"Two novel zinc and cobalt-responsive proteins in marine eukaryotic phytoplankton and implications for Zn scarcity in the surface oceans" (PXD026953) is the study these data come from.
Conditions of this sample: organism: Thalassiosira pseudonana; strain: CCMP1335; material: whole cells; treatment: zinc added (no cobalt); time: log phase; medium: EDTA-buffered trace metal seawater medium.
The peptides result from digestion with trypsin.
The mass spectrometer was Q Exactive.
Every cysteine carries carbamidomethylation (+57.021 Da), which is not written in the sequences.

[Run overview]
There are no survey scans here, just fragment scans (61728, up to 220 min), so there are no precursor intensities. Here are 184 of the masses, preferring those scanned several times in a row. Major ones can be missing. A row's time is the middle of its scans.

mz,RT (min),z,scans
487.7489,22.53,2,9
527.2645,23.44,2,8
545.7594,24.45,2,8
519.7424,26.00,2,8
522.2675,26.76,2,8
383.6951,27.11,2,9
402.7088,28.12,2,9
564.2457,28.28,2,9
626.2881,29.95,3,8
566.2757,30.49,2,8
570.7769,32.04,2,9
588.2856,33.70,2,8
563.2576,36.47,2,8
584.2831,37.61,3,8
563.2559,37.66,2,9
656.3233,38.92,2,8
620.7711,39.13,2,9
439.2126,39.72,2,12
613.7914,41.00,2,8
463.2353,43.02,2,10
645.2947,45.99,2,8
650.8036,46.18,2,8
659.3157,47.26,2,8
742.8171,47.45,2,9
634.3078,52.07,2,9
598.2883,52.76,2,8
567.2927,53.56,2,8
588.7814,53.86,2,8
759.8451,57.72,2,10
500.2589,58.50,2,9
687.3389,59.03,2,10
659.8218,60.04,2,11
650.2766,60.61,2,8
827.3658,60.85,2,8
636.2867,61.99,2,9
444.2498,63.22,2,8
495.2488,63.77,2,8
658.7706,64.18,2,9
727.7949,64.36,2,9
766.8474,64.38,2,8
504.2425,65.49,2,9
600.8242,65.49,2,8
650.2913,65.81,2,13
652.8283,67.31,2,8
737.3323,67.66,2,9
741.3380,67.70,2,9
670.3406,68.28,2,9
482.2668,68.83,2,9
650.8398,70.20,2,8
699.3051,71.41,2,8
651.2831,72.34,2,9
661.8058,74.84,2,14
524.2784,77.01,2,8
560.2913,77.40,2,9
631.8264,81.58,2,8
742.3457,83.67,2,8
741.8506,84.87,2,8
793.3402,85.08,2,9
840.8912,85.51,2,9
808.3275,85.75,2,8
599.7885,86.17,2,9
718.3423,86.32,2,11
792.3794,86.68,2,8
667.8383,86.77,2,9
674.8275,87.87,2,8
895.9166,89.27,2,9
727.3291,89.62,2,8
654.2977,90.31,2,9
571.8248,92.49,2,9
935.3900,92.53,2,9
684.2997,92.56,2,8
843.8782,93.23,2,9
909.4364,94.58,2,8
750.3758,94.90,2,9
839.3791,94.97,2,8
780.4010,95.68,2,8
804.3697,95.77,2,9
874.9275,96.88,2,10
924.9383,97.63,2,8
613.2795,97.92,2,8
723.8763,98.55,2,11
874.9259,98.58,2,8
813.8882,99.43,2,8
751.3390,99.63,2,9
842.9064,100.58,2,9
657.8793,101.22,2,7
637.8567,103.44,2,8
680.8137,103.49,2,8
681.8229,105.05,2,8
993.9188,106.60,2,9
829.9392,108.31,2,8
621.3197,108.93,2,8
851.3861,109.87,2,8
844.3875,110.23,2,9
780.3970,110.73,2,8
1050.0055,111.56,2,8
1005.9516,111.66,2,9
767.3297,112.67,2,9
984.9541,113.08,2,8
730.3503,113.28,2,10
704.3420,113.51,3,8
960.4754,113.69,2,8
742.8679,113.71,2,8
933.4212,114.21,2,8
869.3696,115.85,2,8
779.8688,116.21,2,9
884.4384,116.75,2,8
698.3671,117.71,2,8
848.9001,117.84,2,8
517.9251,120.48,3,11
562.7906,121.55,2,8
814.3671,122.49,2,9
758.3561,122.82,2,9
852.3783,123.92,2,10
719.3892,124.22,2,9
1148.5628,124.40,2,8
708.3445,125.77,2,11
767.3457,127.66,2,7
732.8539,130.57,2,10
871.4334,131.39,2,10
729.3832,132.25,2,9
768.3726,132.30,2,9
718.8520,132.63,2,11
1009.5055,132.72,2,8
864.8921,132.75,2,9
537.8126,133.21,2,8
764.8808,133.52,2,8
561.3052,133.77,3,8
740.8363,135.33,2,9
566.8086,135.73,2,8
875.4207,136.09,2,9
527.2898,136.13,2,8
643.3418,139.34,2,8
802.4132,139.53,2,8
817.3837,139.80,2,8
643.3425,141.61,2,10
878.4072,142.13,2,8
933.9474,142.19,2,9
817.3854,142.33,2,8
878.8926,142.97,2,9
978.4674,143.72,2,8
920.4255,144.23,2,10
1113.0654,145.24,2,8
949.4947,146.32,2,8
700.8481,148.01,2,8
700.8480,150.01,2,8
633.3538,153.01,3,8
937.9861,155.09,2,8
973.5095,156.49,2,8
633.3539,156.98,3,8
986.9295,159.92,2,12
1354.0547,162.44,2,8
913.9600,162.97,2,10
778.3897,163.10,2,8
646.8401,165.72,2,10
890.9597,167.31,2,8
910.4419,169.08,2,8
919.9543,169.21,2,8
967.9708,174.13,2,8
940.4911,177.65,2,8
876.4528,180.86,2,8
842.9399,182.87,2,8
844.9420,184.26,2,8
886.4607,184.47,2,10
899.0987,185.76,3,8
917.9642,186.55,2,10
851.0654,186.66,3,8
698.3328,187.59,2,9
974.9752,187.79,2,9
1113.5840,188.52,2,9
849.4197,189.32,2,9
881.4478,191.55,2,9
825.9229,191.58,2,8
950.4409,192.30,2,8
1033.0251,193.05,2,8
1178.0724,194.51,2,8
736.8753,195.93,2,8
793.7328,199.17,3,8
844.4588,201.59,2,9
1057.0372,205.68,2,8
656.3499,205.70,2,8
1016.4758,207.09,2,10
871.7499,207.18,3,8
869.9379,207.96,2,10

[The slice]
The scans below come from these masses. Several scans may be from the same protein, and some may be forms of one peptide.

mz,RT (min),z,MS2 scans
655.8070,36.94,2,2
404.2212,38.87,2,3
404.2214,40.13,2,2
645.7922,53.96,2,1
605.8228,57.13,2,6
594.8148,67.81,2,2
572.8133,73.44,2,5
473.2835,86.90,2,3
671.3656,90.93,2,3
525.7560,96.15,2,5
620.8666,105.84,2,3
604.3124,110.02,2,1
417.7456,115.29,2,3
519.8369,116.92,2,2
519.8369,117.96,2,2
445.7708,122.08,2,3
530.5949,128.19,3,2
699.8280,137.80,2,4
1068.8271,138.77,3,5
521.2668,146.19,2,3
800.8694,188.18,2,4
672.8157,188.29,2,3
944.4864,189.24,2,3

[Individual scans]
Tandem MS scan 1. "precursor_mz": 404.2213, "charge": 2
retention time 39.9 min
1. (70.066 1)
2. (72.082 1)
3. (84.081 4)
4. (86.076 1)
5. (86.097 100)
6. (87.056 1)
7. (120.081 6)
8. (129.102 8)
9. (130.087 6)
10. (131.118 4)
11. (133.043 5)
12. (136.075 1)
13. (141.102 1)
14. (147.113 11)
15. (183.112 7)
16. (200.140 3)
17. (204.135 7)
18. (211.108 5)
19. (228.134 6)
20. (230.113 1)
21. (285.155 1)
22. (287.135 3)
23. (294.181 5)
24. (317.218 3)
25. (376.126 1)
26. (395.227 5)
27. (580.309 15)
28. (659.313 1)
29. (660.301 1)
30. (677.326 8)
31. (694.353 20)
Rank 1: LNGQTFK [probable]
Ion assignments: 84.081 [Imm-K-NH3], 86.097 [Imm-L/I], 87.056 [Imm-N], 120.081 [Imm-F], 129.102 [y1-H2O], 130.087 [y1-NH3], 147.113 [y1], 200.140 [a2], 211.108 [b2-NH3], 228.134 [b2], 230.113 [int(QT)], 285.155 [b3], 287.135 [int(GQT)], 294.181 [y2], 395.227 [y3], 580.309 [y5], 677.326 [y6-NH3], 694.353 [y6]

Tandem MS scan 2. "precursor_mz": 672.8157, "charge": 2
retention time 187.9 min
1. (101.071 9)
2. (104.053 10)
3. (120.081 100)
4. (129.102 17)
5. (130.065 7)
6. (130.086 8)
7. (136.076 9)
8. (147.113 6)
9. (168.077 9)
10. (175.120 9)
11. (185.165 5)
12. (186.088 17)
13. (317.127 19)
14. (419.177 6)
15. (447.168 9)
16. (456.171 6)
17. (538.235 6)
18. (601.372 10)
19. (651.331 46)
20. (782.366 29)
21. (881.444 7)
Rank 1: QGMFVMPFMTR [confident]
Ion assignments: 101.071 [a1], 104.053 [Imm-M], 120.081 [Imm-F], 168.077 [b2-H2O], 175.120 [y1], 186.088 [b2], 317.127 [b3], 447.168 [b4-NH3], 651.331 [y5], 782.366 [y6], 881.444 [y7]

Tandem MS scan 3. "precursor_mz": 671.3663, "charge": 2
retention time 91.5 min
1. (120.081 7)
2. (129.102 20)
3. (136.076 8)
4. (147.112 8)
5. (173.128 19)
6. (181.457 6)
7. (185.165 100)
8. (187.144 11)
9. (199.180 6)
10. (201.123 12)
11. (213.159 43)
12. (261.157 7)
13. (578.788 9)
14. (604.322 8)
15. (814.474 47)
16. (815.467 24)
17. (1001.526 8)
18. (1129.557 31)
Rank 1: LVEDAPITIENK [probable]
Ion assignments: 129.102 [y1-H2O], 147.112 [y1], 185.165 [a2], 213.159 [b2], 261.157 [y2], 604.322 [y5], 814.474 [y7], 1129.557 [y10]

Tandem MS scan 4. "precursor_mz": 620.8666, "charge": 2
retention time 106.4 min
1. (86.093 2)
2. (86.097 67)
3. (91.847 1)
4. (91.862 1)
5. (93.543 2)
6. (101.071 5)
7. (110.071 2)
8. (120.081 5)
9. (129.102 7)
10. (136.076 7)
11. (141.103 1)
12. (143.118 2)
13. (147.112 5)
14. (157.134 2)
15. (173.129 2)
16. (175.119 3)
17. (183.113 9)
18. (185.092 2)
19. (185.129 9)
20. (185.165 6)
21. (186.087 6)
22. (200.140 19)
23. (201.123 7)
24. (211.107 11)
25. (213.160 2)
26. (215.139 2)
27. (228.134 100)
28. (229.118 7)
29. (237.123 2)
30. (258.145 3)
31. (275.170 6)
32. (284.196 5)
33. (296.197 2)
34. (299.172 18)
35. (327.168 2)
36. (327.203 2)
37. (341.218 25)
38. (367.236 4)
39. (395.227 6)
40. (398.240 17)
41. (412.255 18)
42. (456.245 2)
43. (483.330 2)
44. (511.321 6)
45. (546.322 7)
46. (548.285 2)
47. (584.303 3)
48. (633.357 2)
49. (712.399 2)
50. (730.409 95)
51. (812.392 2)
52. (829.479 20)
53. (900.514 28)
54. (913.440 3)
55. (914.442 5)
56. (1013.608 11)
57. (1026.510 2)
Rank 1: INIAVPSTGLQK [confident]
Ion assignments: 86.097 [Imm-L/I], 101.071 [Imm-Q], 129.102 [y1-H2O], 147.112 [y1], 157.134 [int(IA-CO)], 185.092 [int(PS)], 185.129 [int(IA)], 200.140 [a2], 211.107 [b2-NH3], 228.134 [b2], 258.145 [y2-NH3], 275.170 [y2], 284.196 [int(IAV)], 299.172 [int(NIA)], 341.218 [b3], 395.227 [b4-NH3], 398.240 [int(NIAV)], 412.255 [b4], 456.245 [int(PSTGL)], 483.330 [a5], 511.321 [b5], 546.322 [y5], 584.303 [int(PSTGLQ)], 633.357 [y6], 712.399 [y7-H2O], 730.409 [y7], 829.479 [y8], 900.514 [y9]

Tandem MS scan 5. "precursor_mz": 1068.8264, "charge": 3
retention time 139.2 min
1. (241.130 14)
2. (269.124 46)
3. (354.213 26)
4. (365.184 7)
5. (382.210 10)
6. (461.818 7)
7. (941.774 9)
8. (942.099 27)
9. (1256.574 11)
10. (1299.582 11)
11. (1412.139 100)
Rank 1: GNPIPESMTDDETGEALMQRPDDTSSALVK [possible]
Ion assignments: 241.130 [a3], 269.124 [b3], 354.213 [a4], 365.184 [b4-NH3], 382.210 [b4], 1412.139 [y26^2]

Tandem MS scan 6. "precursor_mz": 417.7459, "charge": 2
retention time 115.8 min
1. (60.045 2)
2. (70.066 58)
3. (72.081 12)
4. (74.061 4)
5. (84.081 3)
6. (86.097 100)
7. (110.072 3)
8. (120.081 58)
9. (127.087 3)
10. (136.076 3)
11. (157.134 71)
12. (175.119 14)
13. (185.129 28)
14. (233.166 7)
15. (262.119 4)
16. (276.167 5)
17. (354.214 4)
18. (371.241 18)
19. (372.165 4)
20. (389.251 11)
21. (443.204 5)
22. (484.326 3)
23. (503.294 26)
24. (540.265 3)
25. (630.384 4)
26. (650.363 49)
Rank 1: ALFNLTR [probable]
Ion assignments: 74.061 [Imm-T], 86.097 [Imm-L/I], 120.081 [Imm-F], 157.134 [a2], 175.119 [y1], 185.129 [b2], 262.119 [int(FN)], 276.167 [y2], 371.241 [y3-H2O], 389.251 [y3], 503.294 [y4], 650.363 [y5]

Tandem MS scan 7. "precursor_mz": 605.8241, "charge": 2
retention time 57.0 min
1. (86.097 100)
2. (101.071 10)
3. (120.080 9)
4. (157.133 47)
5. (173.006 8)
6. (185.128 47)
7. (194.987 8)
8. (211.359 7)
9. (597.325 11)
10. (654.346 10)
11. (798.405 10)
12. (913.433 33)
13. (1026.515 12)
Rank 1: ALIDGSGPPQQK [probable]
Ion assignments: 86.097 [Imm-L/I], 101.071 [Imm-Q], 157.133 [a2], 185.128 [b2], 597.325 [y5], 654.346 [y6], 798.405 [y8], 913.433 [y9], 1026.515 [y10]

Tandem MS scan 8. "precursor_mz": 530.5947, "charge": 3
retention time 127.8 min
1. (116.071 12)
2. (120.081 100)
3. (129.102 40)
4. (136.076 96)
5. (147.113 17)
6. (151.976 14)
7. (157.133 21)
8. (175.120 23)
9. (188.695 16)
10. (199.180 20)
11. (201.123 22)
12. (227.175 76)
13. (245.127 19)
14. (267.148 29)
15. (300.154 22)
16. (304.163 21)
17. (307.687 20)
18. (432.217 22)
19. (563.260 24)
Rank 1: KVDWLQEQMQER [probable]
Ion assignments: 175.120 [y1], 304.163 [y2], 432.217 [y3], 563.260 [y4]

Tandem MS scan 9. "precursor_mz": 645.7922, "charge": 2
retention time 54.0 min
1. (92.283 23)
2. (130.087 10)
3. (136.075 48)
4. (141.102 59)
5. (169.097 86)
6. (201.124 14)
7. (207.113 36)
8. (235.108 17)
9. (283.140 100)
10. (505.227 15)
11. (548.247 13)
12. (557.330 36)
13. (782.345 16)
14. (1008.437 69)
Rank 1: PANPEFSSGPCK [probable]
Ion assignments: 130.087 [y1-NH3], 141.102 [a2], 169.097 [b2], 207.113 [int(FS-CO)], 235.108 [int(FS)], 283.140 [b3], 548.247 [y5], 782.345 [y7], 1008.437 [y9]

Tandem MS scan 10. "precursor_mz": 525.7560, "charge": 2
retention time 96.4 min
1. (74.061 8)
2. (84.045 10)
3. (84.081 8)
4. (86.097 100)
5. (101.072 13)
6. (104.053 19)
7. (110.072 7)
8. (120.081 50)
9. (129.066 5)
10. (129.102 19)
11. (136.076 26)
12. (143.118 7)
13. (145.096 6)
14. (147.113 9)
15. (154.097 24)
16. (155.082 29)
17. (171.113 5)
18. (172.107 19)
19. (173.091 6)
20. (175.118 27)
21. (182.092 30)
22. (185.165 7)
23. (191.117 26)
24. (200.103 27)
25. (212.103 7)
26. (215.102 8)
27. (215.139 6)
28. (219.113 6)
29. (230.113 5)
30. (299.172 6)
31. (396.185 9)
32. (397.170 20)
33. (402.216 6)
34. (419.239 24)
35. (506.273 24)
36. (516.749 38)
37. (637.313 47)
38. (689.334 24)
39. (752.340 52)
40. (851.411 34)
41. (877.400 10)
Rank 1: QAVDMSPFR [confident]
Ion assignments: 84.045 [Imm-Q-NH3], 101.072 [a1], 104.053 [Imm-M], 120.081 [Imm-F], 143.118 [int(AV-CO)], 171.113 [int(AV)], 172.107 [a2], 175.118 [y1], 182.092 [b2-H2O], 200.103 [b2], 215.102 [int(VD)], 299.172 [b3], 396.185 [b4-H2O], 397.170 [b4-NH3], 402.216 [y3-NH3], 419.239 [y3], 506.273 [y4], 516.749 [parent-H2O^2], 637.313 [y5], 752.340 [y6], 851.411 [y7]

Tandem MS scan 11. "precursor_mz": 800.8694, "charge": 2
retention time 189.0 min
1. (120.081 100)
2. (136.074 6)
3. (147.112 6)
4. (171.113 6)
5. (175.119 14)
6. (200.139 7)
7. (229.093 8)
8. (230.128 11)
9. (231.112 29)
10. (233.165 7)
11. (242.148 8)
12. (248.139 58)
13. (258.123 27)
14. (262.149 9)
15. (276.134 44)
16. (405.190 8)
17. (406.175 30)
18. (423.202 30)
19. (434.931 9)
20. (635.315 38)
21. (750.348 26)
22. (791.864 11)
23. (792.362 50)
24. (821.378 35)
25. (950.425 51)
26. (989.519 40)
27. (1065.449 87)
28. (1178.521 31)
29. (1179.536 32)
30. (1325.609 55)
Rank 1: QFFLDEADEMLSR [confident]
Ion assignments: 120.081 [Imm-F], 175.119 [y1], 248.139 [a2], 258.123 [b2-H2O], 262.149 [y2], 276.134 [b2], 405.190 [b3-H2O], 406.175 [b3-NH3], 423.202 [b3], 635.315 [y5], 750.348 [y6], 791.864 [parent-H2O^2], 792.362 [parent-NH3^2], 821.378 [y7], 950.425 [y8], 1065.449 [y9], 1178.521 [y10], 1325.609 [y11]

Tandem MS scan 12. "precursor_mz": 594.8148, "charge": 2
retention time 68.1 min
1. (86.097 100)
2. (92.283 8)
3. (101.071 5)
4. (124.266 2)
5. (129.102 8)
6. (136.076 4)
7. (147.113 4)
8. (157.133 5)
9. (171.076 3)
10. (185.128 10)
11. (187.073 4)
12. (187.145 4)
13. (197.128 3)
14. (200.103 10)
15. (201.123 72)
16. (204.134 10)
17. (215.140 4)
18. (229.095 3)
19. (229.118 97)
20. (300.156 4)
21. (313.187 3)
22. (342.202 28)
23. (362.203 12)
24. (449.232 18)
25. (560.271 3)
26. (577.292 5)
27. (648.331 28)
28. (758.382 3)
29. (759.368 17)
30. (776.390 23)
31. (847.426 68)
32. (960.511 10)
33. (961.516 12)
Rank 1: DLIAQAQSGTGK [confident]
Ion assignments: 86.097 [Imm-L/I], 101.071 [Imm-Q], 129.102 [y1-H2O], 147.113 [y1], 157.133 [int(IA-CO)], 185.128 [int(IA)], 200.103 [int(AQ)], 201.123 [a2], 204.134 [y2], 229.118 [b2], 313.187 [int(IAQ)], 342.202 [b3], 362.203 [y4], 449.232 [y5], 560.271 [y6-NH3], 577.292 [y6], 648.331 [y7], 758.382 [y8-H2O], 759.368 [y8-NH3], 776.390 [y8], 847.426 [y9], 960.511 [y10], 961.516 [y10+i]

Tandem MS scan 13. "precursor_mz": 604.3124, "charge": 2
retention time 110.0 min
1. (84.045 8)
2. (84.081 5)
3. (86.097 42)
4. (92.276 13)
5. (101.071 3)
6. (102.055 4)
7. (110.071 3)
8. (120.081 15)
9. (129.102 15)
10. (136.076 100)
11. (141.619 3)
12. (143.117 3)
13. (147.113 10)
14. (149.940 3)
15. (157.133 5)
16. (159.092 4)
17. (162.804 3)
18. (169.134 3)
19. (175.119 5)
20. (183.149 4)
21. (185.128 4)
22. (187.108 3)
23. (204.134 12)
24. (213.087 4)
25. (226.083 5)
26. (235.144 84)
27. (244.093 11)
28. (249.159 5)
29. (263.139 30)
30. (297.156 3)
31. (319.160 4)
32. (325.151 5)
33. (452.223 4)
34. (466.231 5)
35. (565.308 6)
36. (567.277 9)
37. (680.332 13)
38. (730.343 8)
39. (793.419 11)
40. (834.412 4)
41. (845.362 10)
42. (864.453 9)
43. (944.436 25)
Rank 1: ENVALDIGGYR via the M+1 peak [confident]
Ion assignments: 84.045 [Imm-E-H2O], 86.097 [Imm-L/I], 102.055 [a1], 136.076 [Imm-Y], 157.133 [int(AL-CO)], 175.119 [y1], 185.128 [int(AL)], 226.083 [b2-H2O], 244.093 [b2], 325.151 [b3-H2O], 452.223 [y4], 565.308 [y5], 680.332 [y6], 793.419 [y7], 864.453 [y8]

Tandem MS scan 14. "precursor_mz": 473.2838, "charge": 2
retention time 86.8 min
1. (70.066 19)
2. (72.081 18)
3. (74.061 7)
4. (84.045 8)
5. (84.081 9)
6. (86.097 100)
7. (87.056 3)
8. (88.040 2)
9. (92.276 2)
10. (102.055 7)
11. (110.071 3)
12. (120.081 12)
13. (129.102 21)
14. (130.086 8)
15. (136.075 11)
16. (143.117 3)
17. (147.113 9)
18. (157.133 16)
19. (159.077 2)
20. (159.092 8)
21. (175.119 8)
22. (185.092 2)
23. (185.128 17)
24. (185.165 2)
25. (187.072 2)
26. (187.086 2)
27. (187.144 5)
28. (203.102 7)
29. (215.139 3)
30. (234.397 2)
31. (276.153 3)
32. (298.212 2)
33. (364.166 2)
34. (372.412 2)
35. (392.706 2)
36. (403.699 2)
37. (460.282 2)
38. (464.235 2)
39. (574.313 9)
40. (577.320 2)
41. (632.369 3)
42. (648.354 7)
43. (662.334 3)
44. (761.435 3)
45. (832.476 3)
Rank 1: LALAISETK [confident]
Ion assignments: 74.061 [Imm-T], 84.045 [Imm-E-H2O], 84.081 [Imm-K-NH3], 86.097 [Imm-L/I], 102.055 [Imm-E], 129.102 [y1-H2O], 130.086 [y1-NH3], 147.113 [y1], 157.133 [a2], 185.128 [b2], 298.212 [b3], 464.235 [y4], 577.320 [y5], 648.354 [y6], 761.435 [y7], 832.476 [y8]

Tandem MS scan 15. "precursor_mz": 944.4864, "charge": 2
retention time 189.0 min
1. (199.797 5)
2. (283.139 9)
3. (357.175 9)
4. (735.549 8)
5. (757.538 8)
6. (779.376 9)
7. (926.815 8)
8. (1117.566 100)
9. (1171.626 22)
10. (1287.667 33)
Rank 1: IENMLGIPQLSTGDMLR [probable]
Ion assignments: 357.175 [b3], 779.376 [y7], 1117.566 [y10], 1287.667 [y12]

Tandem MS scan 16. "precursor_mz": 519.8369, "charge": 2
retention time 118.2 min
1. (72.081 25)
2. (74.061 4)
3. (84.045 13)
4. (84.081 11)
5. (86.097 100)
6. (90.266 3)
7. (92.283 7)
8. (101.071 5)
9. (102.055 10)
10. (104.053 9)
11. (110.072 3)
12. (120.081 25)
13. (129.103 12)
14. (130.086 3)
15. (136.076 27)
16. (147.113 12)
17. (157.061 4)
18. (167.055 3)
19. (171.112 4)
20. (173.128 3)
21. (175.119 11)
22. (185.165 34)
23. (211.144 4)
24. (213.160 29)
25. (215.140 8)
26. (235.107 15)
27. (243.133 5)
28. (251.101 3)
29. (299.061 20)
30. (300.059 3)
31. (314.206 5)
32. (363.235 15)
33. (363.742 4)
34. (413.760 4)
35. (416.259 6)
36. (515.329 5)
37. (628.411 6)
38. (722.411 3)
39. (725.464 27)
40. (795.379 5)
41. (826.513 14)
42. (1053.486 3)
Rank 1: LVTPLVLQR [confident]
Ion assignments: 72.081 [Imm-V], 74.061 [Imm-T], 84.045 [Imm-Q-NH3], 86.097 [Imm-L/I], 101.071 [Imm-Q], 175.119 [y1], 185.165 [a2], 211.144 [int(PL)], 213.160 [b2], 314.206 [b3], 363.235 [y6^2], 413.760 [y7^2], 416.259 [y3], 515.329 [y4], 628.411 [y5], 725.464 [y6], 826.513 [y7]

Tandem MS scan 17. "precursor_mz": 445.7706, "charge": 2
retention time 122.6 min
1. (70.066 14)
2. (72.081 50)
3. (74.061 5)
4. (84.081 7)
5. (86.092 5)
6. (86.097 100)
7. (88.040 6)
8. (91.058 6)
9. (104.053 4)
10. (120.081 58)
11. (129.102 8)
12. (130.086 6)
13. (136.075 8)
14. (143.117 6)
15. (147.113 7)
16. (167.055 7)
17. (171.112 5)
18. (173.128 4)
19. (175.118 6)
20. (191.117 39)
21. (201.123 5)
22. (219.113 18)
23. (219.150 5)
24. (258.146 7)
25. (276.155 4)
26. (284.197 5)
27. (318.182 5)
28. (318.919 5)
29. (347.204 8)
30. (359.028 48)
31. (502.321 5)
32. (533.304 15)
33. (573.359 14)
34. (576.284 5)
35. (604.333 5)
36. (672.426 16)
Rank 1: AFVALLEK [confident]
Ion assignments: 72.081 [Imm-V], 84.081 [Imm-K-NH3], 86.097 [Imm-L/I], 120.081 [Imm-F], 129.102 [y1-H2O], 130.086 [y1-NH3], 143.117 [int(VA-CO)], 147.113 [y1], 171.112 [int(VA)], 191.117 [a2], 219.113 [b2], 258.146 [y2-H2O], 276.155 [y2], 284.197 [int(VAL)], 318.182 [b3], 502.321 [y4], 573.359 [y5], 672.426 [y6]

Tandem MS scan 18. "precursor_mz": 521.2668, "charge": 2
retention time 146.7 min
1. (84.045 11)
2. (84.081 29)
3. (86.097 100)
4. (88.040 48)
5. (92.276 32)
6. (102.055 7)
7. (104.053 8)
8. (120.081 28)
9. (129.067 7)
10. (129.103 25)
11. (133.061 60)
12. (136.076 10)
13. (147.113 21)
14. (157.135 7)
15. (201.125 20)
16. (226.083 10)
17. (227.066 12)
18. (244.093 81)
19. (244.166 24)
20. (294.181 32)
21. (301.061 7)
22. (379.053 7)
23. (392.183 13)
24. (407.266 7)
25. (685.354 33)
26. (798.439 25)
Rank 1: DQIYDIFK [confident]
Ion assignments: 84.045 [Imm-Q-NH3], 84.081 [Imm-K-NH3], 86.097 [Imm-L/I], 88.040 [a1], 120.081 [Imm-F], 129.103 [y1-H2O], 136.076 [Imm-Y], 147.113 [y1], 226.083 [b2-H2O], 227.066 [b2-NH3], 244.093 [b2], 294.181 [y2], 392.183 [int(IYD)], 407.266 [y3], 685.354 [y5], 798.439 [y6]

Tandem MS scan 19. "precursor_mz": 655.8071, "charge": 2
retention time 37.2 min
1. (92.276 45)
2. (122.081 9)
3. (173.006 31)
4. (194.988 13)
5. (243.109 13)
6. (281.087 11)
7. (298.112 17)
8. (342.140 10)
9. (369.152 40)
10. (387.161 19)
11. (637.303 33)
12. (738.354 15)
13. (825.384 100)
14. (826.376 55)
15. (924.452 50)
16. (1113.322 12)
Rank 1: SGGGGAVSTYNNAR [probable]
Ion assignments: 243.109 [int(GGGA)], 298.112 [b5-H2O], 369.152 [b6-H2O], 387.161 [b6], 637.303 [y5], 738.354 [y6], 825.384 [y7], 924.452 [y8]

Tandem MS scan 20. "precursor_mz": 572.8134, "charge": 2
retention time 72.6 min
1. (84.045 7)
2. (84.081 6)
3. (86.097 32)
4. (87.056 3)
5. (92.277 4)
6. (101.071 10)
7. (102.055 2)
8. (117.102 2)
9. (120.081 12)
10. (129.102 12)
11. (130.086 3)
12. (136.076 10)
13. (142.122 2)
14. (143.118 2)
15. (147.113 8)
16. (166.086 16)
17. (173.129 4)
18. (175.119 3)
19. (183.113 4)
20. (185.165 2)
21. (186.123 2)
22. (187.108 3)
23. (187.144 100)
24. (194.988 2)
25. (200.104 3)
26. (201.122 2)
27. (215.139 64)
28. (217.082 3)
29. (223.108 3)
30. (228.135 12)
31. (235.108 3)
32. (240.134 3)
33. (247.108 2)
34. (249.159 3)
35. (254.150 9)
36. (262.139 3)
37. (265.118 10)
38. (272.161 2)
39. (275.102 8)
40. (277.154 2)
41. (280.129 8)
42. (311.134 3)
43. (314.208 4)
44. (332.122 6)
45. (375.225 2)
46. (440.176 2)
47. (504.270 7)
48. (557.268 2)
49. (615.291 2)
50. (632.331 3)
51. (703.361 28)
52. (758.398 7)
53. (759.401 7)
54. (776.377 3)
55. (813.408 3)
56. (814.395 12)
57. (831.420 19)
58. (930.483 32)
Rank 1: TLVQAQELDK [confident]
Ion assignments: 84.045 [Imm-E-H2O], 84.081 [Imm-K-NH3], 86.097 [Imm-L/I], 101.071 [Imm-Q], 102.055 [Imm-E], 129.102 [y1-H2O], 130.086 [y1-NH3], 147.113 [y1], 187.144 [a2], 200.104 [int(QA)], 215.139 [b2], 228.135 [int(VQ)], 262.139 [y2], 314.208 [b3], 375.225 [y3], 504.270 [y4], 632.331 [y5], 703.361 [y6], 813.408 [y7-H2O], 814.395 [y7-NH3], 831.420 [y7], 930.483 [y8]

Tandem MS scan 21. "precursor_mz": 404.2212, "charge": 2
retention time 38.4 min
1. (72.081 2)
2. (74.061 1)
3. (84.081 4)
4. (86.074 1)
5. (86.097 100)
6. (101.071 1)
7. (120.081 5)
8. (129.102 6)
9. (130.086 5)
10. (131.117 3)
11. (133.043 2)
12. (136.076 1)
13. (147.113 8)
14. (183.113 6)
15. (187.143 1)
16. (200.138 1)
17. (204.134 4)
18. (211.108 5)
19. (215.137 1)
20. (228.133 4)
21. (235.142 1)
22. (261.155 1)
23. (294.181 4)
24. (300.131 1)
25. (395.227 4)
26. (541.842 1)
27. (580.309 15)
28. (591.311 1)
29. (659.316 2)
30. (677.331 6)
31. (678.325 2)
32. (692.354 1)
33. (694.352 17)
Same precursor as scan 1, but 2 min earlier. The peaks in common include scan 1's b2, y1, y2, y3, y5 and y6.
Rank 1: LNGQTFK [likely]
Ion assignments: 74.061 [Imm-T], 84.081 [Imm-K-NH3], 86.097 [Imm-L/I], 101.071 [Imm-Q], 120.081 [Imm-F], 129.102 [y1-H2O], 130.086 [y1-NH3], 147.113 [y1], 200.138 [a2], 211.108 [b2-NH3], 228.133 [b2], 294.181 [y2], 300.131 [int(NGQ)], 395.227 [y3], 580.309 [y5], 677.331 [y6-NH3], 694.352 [y6]

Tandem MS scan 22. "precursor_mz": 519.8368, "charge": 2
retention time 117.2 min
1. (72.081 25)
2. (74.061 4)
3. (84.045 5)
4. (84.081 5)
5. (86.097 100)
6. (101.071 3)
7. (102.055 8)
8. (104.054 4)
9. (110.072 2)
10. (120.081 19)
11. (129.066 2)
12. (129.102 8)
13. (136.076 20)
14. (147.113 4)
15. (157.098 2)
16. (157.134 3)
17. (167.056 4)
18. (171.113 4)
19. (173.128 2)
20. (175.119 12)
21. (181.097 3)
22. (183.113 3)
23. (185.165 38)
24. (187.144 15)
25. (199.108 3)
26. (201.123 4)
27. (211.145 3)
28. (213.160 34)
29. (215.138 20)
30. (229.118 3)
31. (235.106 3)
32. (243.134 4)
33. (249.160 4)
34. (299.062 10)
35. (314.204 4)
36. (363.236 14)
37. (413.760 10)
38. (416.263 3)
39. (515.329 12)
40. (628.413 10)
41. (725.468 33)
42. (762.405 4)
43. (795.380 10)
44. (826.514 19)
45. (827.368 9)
The same precursor as scan 16. Recurring here: scan 16's y1, y3, y4, y5, y6, y6^2, y7 and y7^2.
Rank 1: LVTPLVLQR [confident]
Ion assignments: 72.081 [Imm-V], 74.061 [Imm-T], 84.045 [Imm-Q-NH3], 86.097 [Imm-L/I], 101.071 [Imm-Q], 171.113 [int(TP-CO)], 173.128 [int(VT-CO)], 175.119 [y1], 181.097 [int(TP-H2O)], 183.113 [int(VT-H2O)], 185.165 [a2], 199.108 [int(TP)], 201.123 [int(VT)], 211.145 [int(PL)], 213.160 [b2], 314.204 [b3], 363.236 [y6^2], 413.760 [y7^2], 416.263 [y3], 515.329 [y4], 628.413 [y5], 725.468 [y6], 826.514 [y7]

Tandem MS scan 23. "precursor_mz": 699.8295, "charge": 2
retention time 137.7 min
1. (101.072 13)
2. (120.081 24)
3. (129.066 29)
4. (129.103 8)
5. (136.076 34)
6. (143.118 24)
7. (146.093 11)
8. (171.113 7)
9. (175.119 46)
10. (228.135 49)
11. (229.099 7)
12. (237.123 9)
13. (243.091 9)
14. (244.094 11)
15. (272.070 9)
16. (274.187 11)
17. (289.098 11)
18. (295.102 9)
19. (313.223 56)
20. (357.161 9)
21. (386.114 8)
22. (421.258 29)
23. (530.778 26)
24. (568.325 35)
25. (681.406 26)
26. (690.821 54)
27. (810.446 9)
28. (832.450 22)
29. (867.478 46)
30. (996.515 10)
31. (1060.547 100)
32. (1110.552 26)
Rank 1: no peptide assigned

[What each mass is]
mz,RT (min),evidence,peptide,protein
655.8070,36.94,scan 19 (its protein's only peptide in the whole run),SGGGGAVSTYNNAR,Chromatin target of PRMT1 protein C-terminal domain-containing protein (B8BSG9) (rests on one peptide)
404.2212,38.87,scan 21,LNGQTFK (uncertain),"psbB, if the peptide is right"
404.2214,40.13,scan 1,LNGQTFK,psbB
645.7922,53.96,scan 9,PANPEFSSGPCK,Phosphoserine transaminase (B8BW06)
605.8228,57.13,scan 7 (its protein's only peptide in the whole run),ALIDGSGPPQQK,Mitochondrial carrier protein (B8CGK8) (rests on one peptide)
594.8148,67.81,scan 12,DLIAQAQSGTGK,RNA helicase (B8CC33)
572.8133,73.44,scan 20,TLVQAQELDK,Adenylate kinase active site lid domain-containing protein (B8BTZ3)
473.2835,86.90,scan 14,LALAISETK,Phosphoserine transaminase (B8BW06)
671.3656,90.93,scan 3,LVEDAPITIENK,Arsenite methyltransferase (B8C702)
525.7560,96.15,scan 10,QAVDMSPFR,RS5
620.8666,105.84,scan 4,INIAVPSTGLQK,RS6
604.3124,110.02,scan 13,ENVALDIGGYR via the M+1 peak,Phosphoserine transaminase (B8BW06)
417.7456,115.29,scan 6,ALFNLTR,RS6
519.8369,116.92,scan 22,LVTPLVLQR,RS6
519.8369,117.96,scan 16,LVTPLVLQR,RS6
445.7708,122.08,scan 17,AFVALLEK,Phosphoserine transaminase (B8BW06)
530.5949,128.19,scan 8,KVDWLQEQMQER,RNA helicase (B8CC33)
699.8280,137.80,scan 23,not assigned,-
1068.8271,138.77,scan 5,GNPIPESMTDDETGEALMQRPDDTSSALVK (uncertain),"Adenylate kinase active site lid domain-containing protein (B8BTZ3), if the peptide is right"
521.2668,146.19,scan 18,DQIYDIFK,RNA helicase (B8CC33)
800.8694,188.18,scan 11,QFFLDEADEMLSR,RNA helicase (B8CC33)
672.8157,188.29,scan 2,QGMFVMPFMTR,psbB
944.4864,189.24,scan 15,IENMLGIPQLSTGDMLR,Adenylate kinase active site lid domain-containing protein (B8BTZ3)

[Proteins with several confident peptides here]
- Scans 1 and 2: 2 peptides of Photosystem II CP47 reaction center protein (psbB, A0T0P5, Thalassiosira pseudonana). These scans cover residues 58-68 and 406-412 of its 509 residues. Scan 21 may belong here too.
- Scans 4, 6, 16 and 22: 3 peptides of 40S ribosomal protein S6 (RS6, B8CCL8, Thalassiosira pseudonana). These scans cover residues 3-14, 143-149 and 179-187 of its 243 residues.
- Scans 8, 11, 12 and 18: 4 peptides of RNA helicase (THAPSDRAFT_9716, B8CC33, Thalassiosira pseudonana). These scans cover residues 35-46, 141-153, 157-164 and 247-258 of its 369 residues.
- Scans 9, 13, 14 and 17: 4 peptides of Phosphoserine transaminase (THAPSDRAFT_3018, B8BW06, Thalassiosira pseudonana). These scans cover residues 65-76, 104-112 and 381-399 of its 514 residues.
- Scans 15 and 20: 2 peptides of Adenylate kinase active site lid domain-containing protein (THAPSDRAFT_31809, B8BTZ3, Thalassiosira pseudonana). These scans cover residues 18-34 and 87-96 of its 227 residues. Scan 5 may belong here too.